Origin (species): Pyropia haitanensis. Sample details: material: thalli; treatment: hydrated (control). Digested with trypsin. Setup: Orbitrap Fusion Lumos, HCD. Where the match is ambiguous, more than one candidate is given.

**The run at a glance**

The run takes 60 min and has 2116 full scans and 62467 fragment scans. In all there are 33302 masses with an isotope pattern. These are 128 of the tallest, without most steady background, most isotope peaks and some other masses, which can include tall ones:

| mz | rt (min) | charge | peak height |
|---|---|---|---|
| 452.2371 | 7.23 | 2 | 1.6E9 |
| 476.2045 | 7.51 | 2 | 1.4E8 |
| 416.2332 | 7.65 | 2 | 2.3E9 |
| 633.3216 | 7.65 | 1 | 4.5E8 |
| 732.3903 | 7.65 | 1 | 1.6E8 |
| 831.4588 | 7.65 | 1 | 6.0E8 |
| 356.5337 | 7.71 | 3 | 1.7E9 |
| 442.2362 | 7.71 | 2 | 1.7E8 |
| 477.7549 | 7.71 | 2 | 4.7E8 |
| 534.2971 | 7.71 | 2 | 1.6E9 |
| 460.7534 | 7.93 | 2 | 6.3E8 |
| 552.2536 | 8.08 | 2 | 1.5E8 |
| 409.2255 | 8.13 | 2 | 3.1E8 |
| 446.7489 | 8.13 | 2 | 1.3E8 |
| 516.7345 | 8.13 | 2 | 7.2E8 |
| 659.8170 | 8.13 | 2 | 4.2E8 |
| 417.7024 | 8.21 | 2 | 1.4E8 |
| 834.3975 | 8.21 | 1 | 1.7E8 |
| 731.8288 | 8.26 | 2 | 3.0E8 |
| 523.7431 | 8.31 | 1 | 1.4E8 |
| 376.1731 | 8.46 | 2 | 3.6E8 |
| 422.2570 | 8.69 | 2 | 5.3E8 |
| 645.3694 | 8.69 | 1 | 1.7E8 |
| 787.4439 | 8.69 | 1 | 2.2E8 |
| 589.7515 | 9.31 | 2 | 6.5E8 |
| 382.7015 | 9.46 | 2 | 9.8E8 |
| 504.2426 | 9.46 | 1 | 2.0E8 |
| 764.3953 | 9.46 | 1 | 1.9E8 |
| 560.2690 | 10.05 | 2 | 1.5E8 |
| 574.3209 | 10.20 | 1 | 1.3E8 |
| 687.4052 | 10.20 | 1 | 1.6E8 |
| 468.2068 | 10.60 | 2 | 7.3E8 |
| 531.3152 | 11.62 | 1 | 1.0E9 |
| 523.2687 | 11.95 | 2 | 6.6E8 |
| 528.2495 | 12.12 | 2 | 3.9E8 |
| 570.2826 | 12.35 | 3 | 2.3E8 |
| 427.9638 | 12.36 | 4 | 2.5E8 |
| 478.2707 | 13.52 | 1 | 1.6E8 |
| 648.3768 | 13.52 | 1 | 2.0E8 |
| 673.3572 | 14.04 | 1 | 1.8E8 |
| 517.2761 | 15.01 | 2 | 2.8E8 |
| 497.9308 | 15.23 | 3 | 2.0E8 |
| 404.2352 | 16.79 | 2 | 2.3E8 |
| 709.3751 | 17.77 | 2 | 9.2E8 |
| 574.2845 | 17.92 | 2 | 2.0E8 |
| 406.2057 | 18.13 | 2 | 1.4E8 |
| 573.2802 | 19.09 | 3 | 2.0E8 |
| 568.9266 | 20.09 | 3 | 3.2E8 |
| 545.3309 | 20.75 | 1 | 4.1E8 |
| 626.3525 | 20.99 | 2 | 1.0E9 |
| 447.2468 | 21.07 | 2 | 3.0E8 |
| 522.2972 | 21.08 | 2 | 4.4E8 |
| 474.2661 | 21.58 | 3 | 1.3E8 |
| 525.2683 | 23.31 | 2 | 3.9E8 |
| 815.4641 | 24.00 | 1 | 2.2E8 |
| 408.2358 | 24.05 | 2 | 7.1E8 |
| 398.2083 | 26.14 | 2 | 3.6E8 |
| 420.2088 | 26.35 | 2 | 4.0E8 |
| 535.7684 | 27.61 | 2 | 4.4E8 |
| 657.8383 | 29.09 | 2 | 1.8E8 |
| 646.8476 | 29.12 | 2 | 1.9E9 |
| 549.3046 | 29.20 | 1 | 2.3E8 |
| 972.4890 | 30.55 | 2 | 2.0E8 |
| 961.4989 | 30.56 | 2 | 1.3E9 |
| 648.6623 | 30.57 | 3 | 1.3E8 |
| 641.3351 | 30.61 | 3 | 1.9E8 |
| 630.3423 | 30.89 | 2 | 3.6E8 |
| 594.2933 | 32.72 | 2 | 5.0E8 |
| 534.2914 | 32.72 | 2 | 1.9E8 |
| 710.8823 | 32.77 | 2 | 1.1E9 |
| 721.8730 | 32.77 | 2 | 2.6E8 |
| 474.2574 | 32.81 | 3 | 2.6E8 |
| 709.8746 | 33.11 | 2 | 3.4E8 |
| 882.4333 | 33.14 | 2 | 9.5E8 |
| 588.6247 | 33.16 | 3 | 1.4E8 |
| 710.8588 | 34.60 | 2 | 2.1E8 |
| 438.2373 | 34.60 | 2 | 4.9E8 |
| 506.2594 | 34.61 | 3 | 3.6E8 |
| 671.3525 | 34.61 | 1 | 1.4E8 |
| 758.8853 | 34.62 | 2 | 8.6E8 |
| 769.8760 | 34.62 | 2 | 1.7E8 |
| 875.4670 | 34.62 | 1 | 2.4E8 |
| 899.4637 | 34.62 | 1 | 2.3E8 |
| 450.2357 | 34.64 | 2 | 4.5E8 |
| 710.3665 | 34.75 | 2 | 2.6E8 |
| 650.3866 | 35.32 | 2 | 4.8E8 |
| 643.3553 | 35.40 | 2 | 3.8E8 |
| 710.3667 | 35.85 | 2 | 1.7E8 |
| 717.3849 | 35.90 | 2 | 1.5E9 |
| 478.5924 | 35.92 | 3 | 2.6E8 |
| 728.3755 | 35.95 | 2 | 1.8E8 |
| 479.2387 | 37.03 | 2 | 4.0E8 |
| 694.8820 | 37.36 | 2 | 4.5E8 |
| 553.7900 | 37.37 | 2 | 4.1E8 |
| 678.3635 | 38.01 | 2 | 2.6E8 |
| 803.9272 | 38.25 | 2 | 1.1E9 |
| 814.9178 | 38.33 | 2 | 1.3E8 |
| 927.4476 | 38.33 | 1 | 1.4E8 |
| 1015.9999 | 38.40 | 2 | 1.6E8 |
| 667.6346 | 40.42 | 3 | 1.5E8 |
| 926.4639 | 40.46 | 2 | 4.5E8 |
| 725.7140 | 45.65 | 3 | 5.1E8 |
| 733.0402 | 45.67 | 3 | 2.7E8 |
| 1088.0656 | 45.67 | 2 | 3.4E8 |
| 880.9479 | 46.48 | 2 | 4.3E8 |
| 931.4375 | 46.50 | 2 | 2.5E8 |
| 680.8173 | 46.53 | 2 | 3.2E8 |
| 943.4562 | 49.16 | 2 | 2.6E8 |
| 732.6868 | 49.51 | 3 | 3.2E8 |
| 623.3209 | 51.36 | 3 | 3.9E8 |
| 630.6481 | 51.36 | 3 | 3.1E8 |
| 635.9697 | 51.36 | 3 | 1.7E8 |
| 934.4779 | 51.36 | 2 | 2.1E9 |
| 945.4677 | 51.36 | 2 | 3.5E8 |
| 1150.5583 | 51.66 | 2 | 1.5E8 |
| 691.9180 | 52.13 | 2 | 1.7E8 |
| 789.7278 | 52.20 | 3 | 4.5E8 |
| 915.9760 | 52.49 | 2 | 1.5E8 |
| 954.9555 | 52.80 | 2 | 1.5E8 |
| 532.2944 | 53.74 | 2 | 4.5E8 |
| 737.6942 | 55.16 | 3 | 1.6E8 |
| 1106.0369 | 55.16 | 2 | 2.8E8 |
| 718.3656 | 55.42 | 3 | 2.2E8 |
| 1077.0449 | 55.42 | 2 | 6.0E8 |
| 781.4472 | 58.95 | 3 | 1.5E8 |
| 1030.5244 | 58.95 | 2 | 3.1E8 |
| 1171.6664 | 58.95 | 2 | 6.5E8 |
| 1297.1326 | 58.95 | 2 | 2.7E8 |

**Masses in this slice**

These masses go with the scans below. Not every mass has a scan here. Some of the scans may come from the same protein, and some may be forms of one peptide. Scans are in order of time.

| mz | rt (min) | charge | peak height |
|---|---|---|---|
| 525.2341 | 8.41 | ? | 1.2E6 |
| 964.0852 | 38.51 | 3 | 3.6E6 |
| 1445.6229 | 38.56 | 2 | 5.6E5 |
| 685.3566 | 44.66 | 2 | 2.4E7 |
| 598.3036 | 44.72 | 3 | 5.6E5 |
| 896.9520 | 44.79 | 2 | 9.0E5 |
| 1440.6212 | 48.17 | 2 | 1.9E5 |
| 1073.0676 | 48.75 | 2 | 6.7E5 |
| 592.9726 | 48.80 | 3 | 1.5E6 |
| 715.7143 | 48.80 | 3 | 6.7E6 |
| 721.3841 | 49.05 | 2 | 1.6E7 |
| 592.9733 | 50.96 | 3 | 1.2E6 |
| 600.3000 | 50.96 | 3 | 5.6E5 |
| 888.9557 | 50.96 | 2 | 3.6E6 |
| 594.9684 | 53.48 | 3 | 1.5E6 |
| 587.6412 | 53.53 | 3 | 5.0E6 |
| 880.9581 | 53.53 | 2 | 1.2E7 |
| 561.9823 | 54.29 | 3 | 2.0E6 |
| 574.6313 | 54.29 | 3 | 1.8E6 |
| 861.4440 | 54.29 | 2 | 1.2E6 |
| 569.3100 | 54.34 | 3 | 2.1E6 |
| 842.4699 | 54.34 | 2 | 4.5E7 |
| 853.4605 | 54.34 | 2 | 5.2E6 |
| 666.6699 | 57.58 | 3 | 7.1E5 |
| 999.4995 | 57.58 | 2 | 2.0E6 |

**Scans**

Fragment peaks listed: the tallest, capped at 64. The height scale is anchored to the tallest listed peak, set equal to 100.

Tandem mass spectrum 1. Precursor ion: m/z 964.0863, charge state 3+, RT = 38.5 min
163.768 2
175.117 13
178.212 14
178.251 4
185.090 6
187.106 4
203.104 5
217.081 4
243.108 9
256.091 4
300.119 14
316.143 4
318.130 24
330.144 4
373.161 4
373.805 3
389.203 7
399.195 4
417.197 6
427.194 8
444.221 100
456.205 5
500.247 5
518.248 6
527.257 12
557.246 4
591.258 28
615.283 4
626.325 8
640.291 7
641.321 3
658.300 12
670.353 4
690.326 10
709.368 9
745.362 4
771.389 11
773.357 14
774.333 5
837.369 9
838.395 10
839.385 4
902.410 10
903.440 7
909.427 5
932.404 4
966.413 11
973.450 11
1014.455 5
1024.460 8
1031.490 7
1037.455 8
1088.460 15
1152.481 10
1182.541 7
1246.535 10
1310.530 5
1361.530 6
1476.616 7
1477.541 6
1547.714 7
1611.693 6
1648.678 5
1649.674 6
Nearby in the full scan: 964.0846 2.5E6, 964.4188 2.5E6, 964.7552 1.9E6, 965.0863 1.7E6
Annotated peaks: 175.12 (y1) | 444.22 (y4) | 591.26 (y5) | 690.33 (y6) | 837.37 (y7) | 966.41 (y8) | 1037.46 (y9) | 1152.48 (y10) | 1310.53 (y12) | 203.10 (b2) | 318.13 (b3) | 417.20 (b4) | 518.25 (b5) | 903.44 (b9) | 1031.49 (b10) | 330.14 (y3-NH3) | 427.19 (y4-NH3) | 527.26 (y5-CH4SO) | 626.33 (y6-CH4SO) | 902.41 (y8-CH4SO) | 973.45 (y9-CH4SO) | 1246.54 (y12-CH4SO) | 1648.68 (y16-CH4SO) | 185.09 (b2-H2O) | 300.12 (b3-H2O) | 399.20 (b4-H2O) | 557.25 (b6-H2O) | 658.30 (b7-H2O) | 771.39 (b8-H2O) | 1014.46 (b10-NH3) | 389.20 (a4) | 217.08 (int TD) | 243.11 (int NQ) | 1649.67 (y16-CH4SO+i)
First choice: TTDVTGTINQFTADDGTDAEM(ox)VM(ox)PGDR, confident
From: Elongation factor Tu, chloroplastic (tufA, Q1XDK1, Pyropia yezoensis)

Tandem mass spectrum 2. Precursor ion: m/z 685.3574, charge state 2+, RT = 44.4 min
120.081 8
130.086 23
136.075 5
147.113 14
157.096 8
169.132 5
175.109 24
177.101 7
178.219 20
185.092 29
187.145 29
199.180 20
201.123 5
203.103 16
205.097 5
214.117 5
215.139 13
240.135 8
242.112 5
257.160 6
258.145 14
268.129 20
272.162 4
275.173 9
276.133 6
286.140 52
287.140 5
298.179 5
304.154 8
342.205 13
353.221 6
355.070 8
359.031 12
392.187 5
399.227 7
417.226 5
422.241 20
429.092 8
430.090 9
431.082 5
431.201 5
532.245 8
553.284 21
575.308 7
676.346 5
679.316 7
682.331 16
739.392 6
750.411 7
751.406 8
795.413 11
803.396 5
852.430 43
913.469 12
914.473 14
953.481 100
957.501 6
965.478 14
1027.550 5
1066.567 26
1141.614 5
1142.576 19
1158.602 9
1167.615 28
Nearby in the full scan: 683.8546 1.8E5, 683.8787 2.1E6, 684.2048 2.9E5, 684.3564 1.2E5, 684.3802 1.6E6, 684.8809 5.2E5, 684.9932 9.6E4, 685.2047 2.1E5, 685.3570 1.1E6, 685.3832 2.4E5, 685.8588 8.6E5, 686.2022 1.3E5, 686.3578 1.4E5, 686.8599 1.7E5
Annotated peaks: 147.11 (y1) | 275.17 (y2) | 422.24 (y3) | 553.28 (y4) | 682.33 (y5) | 795.41 (y6) | 852.43 (y7) | 953.48 (y8) | 1066.57 (y9) | 1167.62 (y10) | 203.10 (b2) | 304.15 (b3) | 575.31 (b6) | 130.09 (y1-NH3) | 257.16 (y2-H2O) | 258.15 (y2-NH3) | 185.09 (b2-H2O) | 286.14 (b3-H2O) | 399.23 (b4-H2O) | 175.11 (a2) | 676.35 (p-H2O^2) | 187.15 (int TI-CO) | 215.14 (int TI) | 272.16 (int ITG) | 431.20 (int GLEM) | 120.08 (immonium F)
First choice: TTTITGLEMFQK, confident
From: Elongation factor Tu, chloroplastic (tufA, Q1XDK1, Pyropia yezoensis)

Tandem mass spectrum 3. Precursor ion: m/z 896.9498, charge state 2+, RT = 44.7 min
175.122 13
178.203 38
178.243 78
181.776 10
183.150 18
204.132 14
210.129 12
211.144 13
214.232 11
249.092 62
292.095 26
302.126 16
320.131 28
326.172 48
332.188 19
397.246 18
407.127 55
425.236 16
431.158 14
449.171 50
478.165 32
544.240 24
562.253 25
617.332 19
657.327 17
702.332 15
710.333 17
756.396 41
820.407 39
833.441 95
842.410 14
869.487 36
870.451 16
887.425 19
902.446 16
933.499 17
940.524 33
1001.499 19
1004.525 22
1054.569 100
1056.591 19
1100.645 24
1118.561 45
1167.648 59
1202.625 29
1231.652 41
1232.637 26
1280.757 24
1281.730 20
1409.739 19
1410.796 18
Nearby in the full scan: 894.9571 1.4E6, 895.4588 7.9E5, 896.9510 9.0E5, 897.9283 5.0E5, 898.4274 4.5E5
Annotated peaks: 175.12 (y1) | 820.41 (y7) | 933.50 (y8) | 1004.53 (y9) | 1118.56 (y10) | 1231.65 (y11) | 249.09 (b2) | 320.13 (b3) | 449.17 (b4) | 562.25 (b5) | 869.49 (y8-CH4SO) | 940.52 (y9-CH4SO) | 1054.57 (y10-CH4SO) | 1167.65 (y11-CH4SO) | 431.16 (b4-H2O) | 544.24 (b5-H2O) | 657.33 (b6-H2O) | 842.41 (b8-H2O)
First choice: M(ox)TAELINAIAIEQGM(ox)R, confident
From: Elongation factor Tu, chloroplastic (tufA, Q1XDK1, Pyropia yezoensis)

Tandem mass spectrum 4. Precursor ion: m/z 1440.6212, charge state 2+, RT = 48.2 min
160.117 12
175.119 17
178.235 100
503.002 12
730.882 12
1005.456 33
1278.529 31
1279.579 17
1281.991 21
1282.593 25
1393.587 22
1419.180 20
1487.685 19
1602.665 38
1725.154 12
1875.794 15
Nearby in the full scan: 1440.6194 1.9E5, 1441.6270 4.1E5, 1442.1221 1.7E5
Annotated peaks: 175.12 (y1) | 1005.46 (y9) | 1278.53 (y12) | 1393.59 (y13) | 1487.69 (b14) | 1602.67 (b15) | 1875.79 (b18)
First choice: TTDVTGTINQFTADDGTDAEMVMPGDR with a sodium ion in place of a proton (+21.982 Da); the site is not settled, possible
From: Elongation factor Tu, chloroplastic (tufA, Q1XDK1, Pyropia yezoensis), if the peptide is right

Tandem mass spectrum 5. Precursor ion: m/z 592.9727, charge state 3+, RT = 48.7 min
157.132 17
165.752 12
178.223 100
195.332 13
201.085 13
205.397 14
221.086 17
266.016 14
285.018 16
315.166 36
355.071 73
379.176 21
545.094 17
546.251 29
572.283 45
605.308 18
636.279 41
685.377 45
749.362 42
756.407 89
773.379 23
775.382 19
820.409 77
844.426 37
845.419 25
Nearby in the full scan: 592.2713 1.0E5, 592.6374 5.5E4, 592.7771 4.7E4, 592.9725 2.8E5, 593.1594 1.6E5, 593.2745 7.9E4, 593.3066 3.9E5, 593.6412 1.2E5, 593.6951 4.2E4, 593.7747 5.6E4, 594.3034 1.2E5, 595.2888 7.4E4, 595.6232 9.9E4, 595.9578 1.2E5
Annotated peaks: 379.18 (y3) | 636.28 (y5) | 749.36 (y6) | 820.41 (y7) | 773.38 (b7) | 844.43 (b8) | 572.28 (y5-CH4SO)
First choice: MTAELINAIAIEQGM(ox)R, probable
From: Elongation factor Tu, chloroplastic (tufA, Q1XDK1, Pyropia yezoensis)

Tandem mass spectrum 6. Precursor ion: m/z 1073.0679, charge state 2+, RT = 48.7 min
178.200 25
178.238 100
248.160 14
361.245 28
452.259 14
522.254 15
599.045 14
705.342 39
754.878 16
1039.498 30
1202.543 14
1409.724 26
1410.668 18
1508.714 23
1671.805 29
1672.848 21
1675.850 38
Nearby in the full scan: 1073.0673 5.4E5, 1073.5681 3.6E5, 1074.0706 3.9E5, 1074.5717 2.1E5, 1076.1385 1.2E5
Annotated peaks: 248.16 (y2) | 361.25 (y3) | 1675.85 (y14) | 705.34 (b13^2) | 1508.71 (b14) | 754.88 (b14^2) | 1671.81 (b15) | 452.26 (b5-H2O)
First choice: PGTITPHTQFEAEVYILTK, probable
From: Elongation factor Tu, chloroplastic (tufA, Q1XDK1, Pyropia yezoensis)

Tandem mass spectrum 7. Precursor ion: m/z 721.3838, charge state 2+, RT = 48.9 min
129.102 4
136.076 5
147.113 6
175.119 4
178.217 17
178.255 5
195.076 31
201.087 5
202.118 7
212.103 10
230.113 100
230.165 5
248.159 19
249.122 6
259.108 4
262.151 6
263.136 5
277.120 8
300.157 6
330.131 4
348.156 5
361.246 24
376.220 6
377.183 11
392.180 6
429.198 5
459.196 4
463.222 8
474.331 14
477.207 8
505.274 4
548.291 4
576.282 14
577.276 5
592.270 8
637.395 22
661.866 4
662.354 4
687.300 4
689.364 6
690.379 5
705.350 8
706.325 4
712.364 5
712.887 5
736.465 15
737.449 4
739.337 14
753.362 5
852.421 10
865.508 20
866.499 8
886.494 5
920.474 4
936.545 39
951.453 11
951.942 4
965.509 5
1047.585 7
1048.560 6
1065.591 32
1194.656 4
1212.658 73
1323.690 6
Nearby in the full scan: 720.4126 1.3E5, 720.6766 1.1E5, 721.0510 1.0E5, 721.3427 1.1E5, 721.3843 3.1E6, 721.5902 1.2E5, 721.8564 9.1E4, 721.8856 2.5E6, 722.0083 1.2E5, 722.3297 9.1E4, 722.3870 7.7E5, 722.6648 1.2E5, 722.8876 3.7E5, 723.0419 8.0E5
Annotated peaks: 147.11 (y1) | 248.16 (y2) | 361.25 (y3) | 474.33 (y4) | 637.40 (y5) | 736.47 (y6) | 865.51 (y7) | 936.55 (y8) | 1065.59 (y9) | 1212.66 (y10) | 230.11 (b2) | 377.18 (b3) | 129.10 (y1-H2O) | 1047.59 (y9-H2O) | 1048.56 (y9-NH3) | 1194.66 (y10-H2O) | 1323.69 (y11-NH3) | 662.35 (y11-NH3^2) | 212.10 (b2-H2O) | 202.12 (a2) | 201.09 (int EA) | 259.11 (int FE-H2O) | 277.12 (int FE) | 300.16 (int AEV) | 330.13 (int EAE) | 348.16 (int FEA) | 392.18 (int EVY) | 429.20 (int EAEV) | 463.22 (int AEVY) | 136.08 (immonium Y)
First choice: TQFEAEVYILTK, confident
From: Elongation factor Tu, chloroplastic (tufA, Q1XDK1, Pyropia yezoensis)

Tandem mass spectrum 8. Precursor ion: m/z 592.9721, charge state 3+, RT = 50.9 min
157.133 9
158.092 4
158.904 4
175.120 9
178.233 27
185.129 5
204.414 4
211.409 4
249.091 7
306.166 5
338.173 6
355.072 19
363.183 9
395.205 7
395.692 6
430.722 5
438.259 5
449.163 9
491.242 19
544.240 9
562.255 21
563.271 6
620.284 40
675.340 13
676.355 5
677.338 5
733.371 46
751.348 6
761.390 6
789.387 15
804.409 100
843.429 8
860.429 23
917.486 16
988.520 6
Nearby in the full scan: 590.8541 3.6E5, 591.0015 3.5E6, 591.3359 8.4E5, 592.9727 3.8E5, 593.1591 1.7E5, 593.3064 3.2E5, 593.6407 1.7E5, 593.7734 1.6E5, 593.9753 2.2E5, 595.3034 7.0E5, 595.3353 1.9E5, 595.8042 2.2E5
Against scan 3, this peptide measures about 15.99 Da lighter. Shared peaks include that scan's b2, b5 and y1. Moved by the same mass: that scan's y7 to 804.41, y9 to 988.52.
Annotated peaks: 175.12 (y1) | 363.18 (y3) | 491.24 (y4) | 620.28 (y5) | 733.37 (y6) | 804.41 (y7) | 917.49 (y8) | 988.52 (y9) | 249.09 (b2) | 562.26 (b5) | 675.34 (b6) | 789.39 (b7) | 860.43 (b8) | 158.09 (y1-NH3) | 544.24 (b5-H2O) | 761.39 (a7) | 157.13 (int AI-CO) | 185.13 (int AI)
First choice: M(ox)TAELINAIAIEQGMR, confident
From: Elongation factor Tu, chloroplastic (tufA, Q1XDK1, Pyropia yezoensis)

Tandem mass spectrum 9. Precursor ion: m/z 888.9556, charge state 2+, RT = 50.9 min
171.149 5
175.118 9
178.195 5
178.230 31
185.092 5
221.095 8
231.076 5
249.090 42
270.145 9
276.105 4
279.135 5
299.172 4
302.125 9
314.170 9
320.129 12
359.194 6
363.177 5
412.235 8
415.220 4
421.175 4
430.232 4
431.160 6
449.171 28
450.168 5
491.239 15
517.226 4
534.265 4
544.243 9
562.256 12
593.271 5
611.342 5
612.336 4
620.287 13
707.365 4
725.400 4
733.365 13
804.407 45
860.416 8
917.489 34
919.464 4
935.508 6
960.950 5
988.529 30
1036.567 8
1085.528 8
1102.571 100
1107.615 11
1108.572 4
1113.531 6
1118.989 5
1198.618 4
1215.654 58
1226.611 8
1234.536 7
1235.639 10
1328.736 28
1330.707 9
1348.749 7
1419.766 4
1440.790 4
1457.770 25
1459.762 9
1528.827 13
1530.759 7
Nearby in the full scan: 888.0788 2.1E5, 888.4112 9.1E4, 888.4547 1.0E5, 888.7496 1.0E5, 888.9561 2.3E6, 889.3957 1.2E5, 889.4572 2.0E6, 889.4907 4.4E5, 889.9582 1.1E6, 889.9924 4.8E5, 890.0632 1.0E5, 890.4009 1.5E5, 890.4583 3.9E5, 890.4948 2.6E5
Same neutral mass as scan 8, at another charge and at about the same time. Shared peaks include that scan's y1, y3, y4, y5, y6, y7, y8 and y9.
Annotated peaks: 175.12 (y1) | 363.18 (y3) | 491.24 (y4) | 620.29 (y5) | 733.37 (y6) | 804.41 (y7) | 917.49 (y8) | 988.53 (y9) | 1102.57 (y10) | 1215.65 (y11) | 1328.74 (y12) | 1457.77 (y13) | 1528.83 (y14) | 249.09 (b2) | 320.13 (b3) | 449.17 (b4) | 562.26 (b5) | 860.42 (b8) | 1085.53 (y10-NH3) | 1198.62 (y11-NH3) | 185.09 (b2-CH4SO) | 231.08 (b2-H2O) | 431.16 (b4-H2O) | 544.24 (b5-H2O) | 611.34 (b6-CH4SO) | 221.10 (a2) | 421.18 (a4) | 534.27 (a5) | 299.17 (int INA) | 314.17 (int AEL) | 415.22 (int TAEL)
First choice: M(ox)TAELINAIAIEQGMR, confident
From: Elongation factor Tu, chloroplastic (tufA, Q1XDK1, Pyropia yezoensis)

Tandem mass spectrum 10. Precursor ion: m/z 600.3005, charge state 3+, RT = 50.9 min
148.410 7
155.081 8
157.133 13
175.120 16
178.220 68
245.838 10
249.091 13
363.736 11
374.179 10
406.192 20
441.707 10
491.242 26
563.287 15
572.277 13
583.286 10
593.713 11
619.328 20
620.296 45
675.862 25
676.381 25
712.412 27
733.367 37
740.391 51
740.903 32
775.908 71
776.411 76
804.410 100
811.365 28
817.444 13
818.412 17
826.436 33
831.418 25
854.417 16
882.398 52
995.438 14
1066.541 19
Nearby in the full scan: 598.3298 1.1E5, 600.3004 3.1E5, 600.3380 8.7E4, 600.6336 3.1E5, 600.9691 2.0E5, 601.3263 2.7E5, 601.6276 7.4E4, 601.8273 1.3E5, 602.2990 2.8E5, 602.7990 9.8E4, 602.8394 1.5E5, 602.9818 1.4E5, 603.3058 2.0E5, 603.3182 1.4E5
Annotated peaks: none
First choice: no confident match

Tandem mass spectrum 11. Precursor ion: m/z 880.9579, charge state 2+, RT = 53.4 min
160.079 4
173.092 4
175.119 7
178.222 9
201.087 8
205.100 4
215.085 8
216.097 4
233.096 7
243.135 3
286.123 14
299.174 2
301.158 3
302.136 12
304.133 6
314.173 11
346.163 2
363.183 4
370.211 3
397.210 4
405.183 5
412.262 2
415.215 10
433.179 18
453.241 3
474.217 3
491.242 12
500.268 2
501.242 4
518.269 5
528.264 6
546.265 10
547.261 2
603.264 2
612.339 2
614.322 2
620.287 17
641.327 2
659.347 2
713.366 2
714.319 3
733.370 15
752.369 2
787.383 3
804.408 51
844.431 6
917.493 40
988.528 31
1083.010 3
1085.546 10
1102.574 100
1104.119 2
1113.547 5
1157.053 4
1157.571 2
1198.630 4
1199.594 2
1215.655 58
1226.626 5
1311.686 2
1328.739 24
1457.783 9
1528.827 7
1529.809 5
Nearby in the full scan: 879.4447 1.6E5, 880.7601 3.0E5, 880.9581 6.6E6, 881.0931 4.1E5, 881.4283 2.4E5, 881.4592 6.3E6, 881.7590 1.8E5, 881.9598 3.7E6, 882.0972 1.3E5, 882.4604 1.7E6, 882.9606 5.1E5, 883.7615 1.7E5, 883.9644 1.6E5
Relative to scan 8, the neutral mass is about 15.99 Da lighter. The peaks in common include scan 8's y1, y3, y4, y5, y6, y7, y8 and y9. Shifted by that mass: that scan's b2 to 233.10, b5 to 546.27, b6 to 659.35, b8 to 844.43.
Annotated peaks: 175.12 (y1) | 363.18 (y3) | 491.24 (y4) | 620.29 (y5) | 733.37 (y6) | 804.41 (y7) | 917.49 (y8) | 988.53 (y9) | 1102.57 (y10) | 1215.66 (y11) | 1328.74 (y12) | 1457.78 (y13) | 1528.83 (y14) | 233.10 (b2) | 304.13 (b3) | 433.18 (b4) | 546.27 (b5) | 659.35 (b6) | 844.43 (b8) | 474.22 (y4-NH3) | 603.26 (y5-NH3) | 787.38 (y7-NH3) | 1085.55 (y10-NH3) | 1198.63 (y11-NH3) | 215.09 (b2-H2O) | 286.12 (b3-H2O) | 641.33 (b6-H2O) | 205.10 (a2) | 405.18 (a4) | 518.27 (a5) | 173.09 (int TA) | 201.09 (int AE) | 243.14 (int EL) | 299.17 (int INA) | 302.14 (int TAE) | 314.17 (int AEL) | 370.21 (int NAIA)
First choice: MTAELINAIAIEQGMR, confident
From: Elongation factor Tu, chloroplastic (tufA, Q1XDK1, Pyropia yezoensis)

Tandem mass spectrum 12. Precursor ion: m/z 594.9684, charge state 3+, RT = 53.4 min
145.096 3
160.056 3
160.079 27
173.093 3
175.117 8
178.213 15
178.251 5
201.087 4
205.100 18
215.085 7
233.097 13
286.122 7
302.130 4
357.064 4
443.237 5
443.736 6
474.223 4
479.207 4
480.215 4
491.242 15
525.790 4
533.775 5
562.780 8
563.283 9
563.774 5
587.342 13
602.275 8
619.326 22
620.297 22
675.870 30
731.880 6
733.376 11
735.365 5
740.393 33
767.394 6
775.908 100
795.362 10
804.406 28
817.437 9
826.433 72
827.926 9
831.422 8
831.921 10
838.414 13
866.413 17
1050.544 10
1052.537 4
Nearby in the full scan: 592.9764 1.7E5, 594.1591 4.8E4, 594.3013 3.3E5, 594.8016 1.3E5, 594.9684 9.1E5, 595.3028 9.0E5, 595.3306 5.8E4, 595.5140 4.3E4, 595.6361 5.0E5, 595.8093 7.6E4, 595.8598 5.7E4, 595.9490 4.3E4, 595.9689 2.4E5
Annotated peaks: none
First choice: unassigned

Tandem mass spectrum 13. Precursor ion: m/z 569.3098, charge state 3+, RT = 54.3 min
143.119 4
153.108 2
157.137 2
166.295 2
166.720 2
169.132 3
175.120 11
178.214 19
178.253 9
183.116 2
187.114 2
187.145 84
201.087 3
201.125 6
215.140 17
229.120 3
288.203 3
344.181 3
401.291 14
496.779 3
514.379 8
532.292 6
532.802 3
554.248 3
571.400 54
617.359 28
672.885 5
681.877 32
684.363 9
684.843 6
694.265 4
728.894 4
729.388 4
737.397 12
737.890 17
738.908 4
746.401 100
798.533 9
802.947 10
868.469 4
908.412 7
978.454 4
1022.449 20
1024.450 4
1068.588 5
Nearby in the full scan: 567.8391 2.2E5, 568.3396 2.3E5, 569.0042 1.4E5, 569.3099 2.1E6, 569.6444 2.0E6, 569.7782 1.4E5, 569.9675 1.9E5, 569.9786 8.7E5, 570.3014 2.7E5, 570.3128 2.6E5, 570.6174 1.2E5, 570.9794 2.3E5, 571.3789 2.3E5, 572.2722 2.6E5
Annotated peaks: 175.12 (y1) | 288.20 (y2) | 401.29 (y3) | 514.38 (y4) | 571.40 (y5) | 798.53 (y7) | 496.78 (y9^2) | 532.29 (y10^2) | 617.36 (y12^2) | 681.88 (y13^2) | 746.40 (y14^2) | 802.95 (y15^2) | 215.14 (b2) | 344.18 (b3) | 908.41 (b9) | 1022.45 (b10) | 672.89 (y13-H2O^2) | 737.40 (y14-H2O^2) | 737.89 (y14-NH3^2) | 187.15 (a2)
First choice: TLEEGLAGDNIGILLR, carrying a sodium ion in place of a proton (+21.982 Da) at an undetermined site, probable
From: Elongation factor Tu, chloroplastic (tufA, Q1XDK1, Pyropia yezoensis)

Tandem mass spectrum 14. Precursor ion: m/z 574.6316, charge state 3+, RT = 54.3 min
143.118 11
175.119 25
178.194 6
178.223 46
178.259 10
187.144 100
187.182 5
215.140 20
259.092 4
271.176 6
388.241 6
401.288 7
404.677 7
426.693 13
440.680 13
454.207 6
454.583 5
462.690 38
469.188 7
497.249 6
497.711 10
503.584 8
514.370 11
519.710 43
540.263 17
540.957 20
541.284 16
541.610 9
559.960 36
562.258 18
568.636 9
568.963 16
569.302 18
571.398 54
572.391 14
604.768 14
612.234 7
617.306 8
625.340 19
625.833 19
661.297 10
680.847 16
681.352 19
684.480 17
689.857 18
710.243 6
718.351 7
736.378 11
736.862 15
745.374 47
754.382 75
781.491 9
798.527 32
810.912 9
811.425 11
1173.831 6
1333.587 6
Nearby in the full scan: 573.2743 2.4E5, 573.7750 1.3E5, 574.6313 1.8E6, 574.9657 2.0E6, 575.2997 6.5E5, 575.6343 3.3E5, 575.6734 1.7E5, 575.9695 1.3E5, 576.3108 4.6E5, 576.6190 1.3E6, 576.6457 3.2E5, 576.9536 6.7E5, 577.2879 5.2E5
Compared with scan 13, this peptide measures about 15.97 Da heavier. Recurring here: that scan's b2, y1, y3, y4, y5 and y7. Moved by the same mass, divided by the ion's charge: scan 13's y12^2 to 625.34, y13^2 to 689.86, y14^2 to 754.38, y15^2 to 810.91.
Annotated peaks: 175.12 (y1) | 401.29 (y3) | 514.37 (y4) | 571.40 (y5) | 684.48 (y6) | 798.53 (y7) | 625.34 (y12^2) | 689.86 (y13^2) | 754.38 (y14^2) | 810.91 (y15^2) | 215.14 (b2) | 271.18 (y2-NH3) | 781.49 (y7-NH3) | 680.85 (y13-H2O^2) | 681.35 (y13-NH3^2) | 745.37 (y14-H2O^2) | 187.14 (a2) | 568.64 (p-H2O^3) | 568.96 (p-NH3^3) | 259.09 (int EE) | 569.30 (p-NH3^3+i)
First choice: TLEEGLAGDNIGILLR + a calcium ion in place of two protons (+37.947 Da) (site open), probable
From: Elongation factor Tu, chloroplastic (tufA, Q1XDK1, Pyropia yezoensis)

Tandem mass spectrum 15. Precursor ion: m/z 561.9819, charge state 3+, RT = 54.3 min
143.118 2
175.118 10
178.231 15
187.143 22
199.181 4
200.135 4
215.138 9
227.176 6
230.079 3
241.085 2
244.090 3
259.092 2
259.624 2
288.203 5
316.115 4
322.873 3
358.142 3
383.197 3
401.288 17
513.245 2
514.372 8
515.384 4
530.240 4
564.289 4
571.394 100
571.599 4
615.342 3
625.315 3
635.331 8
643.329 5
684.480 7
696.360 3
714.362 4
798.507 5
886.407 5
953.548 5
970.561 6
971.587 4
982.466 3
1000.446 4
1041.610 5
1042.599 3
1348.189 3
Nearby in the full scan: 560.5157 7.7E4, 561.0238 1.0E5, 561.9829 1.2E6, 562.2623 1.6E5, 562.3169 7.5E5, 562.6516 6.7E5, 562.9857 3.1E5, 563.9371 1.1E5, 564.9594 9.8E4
Against scan 13, the neutral mass is about 21.98 Da lighter. The peaks in common include scan 13's b2, y1, y2, y3, y4 and y5. Shifted by that mass: that scan's b10 to 1000.45.
Annotated peaks: 175.12 (y1) | 288.20 (y2) | 401.29 (y3) | 514.37 (y4) | 571.39 (y5) | 684.48 (y6) | 798.51 (y7) | 970.56 (y9) | 1041.61 (y10) | 215.14 (b2) | 530.24 (b5) | 643.33 (b6) | 714.36 (b7) | 886.41 (b9) | 1000.45 (b10) | 953.55 (y9-NH3) | 625.32 (b6-H2O) | 696.36 (b7-H2O) | 982.47 (b10-H2O) | 187.14 (a2) | 199.18 (int IL-CO) | 227.18 (int IL) | 244.09 (int AGD) | 259.09 (int EE) | 316.12 (int EEG)
First choice: TLEEGLAGDNIGILLR, confident
From: Elongation factor Tu, chloroplastic (tufA, Q1XDK1, Pyropia yezoensis)

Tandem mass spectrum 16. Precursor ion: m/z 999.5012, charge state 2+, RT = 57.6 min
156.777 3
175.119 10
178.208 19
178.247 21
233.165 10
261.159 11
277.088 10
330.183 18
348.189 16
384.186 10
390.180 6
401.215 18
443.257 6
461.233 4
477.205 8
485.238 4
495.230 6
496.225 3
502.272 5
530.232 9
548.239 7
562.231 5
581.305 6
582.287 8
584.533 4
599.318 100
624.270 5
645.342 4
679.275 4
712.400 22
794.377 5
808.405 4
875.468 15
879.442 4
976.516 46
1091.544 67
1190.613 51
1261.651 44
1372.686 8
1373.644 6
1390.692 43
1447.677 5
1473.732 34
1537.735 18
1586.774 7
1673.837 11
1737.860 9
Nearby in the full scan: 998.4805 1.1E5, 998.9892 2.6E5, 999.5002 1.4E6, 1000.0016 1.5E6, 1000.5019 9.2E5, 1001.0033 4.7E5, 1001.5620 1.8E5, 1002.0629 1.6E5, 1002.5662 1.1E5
Annotated peaks: 175.12 (y1) | 401.22 (y3) | 502.27 (y4) | 599.32 (y5) | 712.40 (y6) | 875.47 (y7) | 976.52 (y8) | 1091.54 (y9) | 1190.61 (y10) | 1261.65 (y11) | 1390.69 (y12) | 1537.74 (y13) | 1737.86 (y15) | 261.16 (b2) | 348.19 (b3) | 808.41 (b7) | 384.19 (y3-NH3) | 485.24 (y4-NH3) | 581.31 (y5-H2O) | 582.29 (y5-NH3) | 1372.69 (y12-H2O) | 1373.64 (y12-NH3) | 1473.73 (y13-CH4SO) | 330.18 (b3-H2O) | 233.17 (a2) | 277.09 (int M(ox)E) | 477.21 (int SLM(ox)E) | 495.23 (int FSLM(ox))
First choice: IFSLM(ox)EAVDTYIPTPER, confident
From: Elongation factor Tu, chloroplastic (tufA, Q1XDK1, Pyropia yezoensis)

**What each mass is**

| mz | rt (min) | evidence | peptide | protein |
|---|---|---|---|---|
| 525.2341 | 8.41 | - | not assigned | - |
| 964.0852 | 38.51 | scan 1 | TTDVTGTINQFTADDGTDAEM(ox)VM(ox)PGDR | tufA |
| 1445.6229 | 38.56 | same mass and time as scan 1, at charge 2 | TTDVTGTINQFTADDGTDAEM(ox)VM(ox)PGDR | tufA |
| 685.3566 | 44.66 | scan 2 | TTTITGLEMFQK | tufA |
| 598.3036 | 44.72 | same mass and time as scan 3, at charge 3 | M(ox)TAELINAIAIEQGM(ox)R | tufA |
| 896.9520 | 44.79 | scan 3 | M(ox)TAELINAIAIEQGM(ox)R | tufA |
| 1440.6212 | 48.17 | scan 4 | TTDVTGTINQFTADDGTDAEMVMPGDR and a sodium ion in place of a proton (+21.982 Da), position not fixed by the fragments (only a guess) | tufA, if the peptide is right |
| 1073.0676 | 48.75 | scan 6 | PGTITPHTQFEAEVYILTK | tufA |
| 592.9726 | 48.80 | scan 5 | MTAELINAIAIEQGM(ox)R | tufA |
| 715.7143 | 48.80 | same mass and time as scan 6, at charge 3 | PGTITPHTQFEAEVYILTK | tufA |
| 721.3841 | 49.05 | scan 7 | TQFEAEVYILTK | tufA |
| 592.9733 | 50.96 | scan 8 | M(ox)TAELINAIAIEQGMR | tufA |
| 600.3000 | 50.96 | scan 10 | not assigned | - |
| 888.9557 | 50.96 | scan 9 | M(ox)TAELINAIAIEQGMR | tufA |
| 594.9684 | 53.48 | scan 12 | not assigned | - |
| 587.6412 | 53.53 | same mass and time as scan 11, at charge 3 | MTAELINAIAIEQGMR | tufA |
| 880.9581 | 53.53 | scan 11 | MTAELINAIAIEQGMR | tufA |
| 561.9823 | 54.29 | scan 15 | TLEEGLAGDNIGILLR | tufA |
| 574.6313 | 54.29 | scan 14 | TLEEGLAGDNIGILLR and a calcium ion in place of two protons (+37.947 Da), position not fixed by the fragments | tufA |
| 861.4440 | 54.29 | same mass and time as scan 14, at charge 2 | TLEEGLAGDNIGILLR with a calcium ion in place of two protons (+37.947 Da); the site is not settled | tufA |
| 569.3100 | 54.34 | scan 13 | TLEEGLAGDNIGILLR + a sodium ion in place of a proton (+21.982 Da) (site open) | tufA |
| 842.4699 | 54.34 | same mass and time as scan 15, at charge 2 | TLEEGLAGDNIGILLR | tufA |
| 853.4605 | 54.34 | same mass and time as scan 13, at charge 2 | TLEEGLAGDNIGILLR + a sodium ion in place of a proton (+21.982 Da) (site open) | tufA |
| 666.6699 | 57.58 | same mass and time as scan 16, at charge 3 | IFSLM(ox)EAVDTYIPTPER | tufA |
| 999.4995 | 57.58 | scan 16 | IFSLM(ox)EAVDTYIPTPER | tufA |

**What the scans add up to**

- Scans 1, 2, 3, 5, 6, 7, 8, 9, 11, 13, 14, 15 and 16: 7 peptides of Elongation factor Tu, chloroplastic (tufA, Q1XDK1, Pyropia yezoensis). These scans cover residues 199-215, 263-290, 306-324, 345-371 and 374-389 of its 409 residues. Scan 4 may belong here too.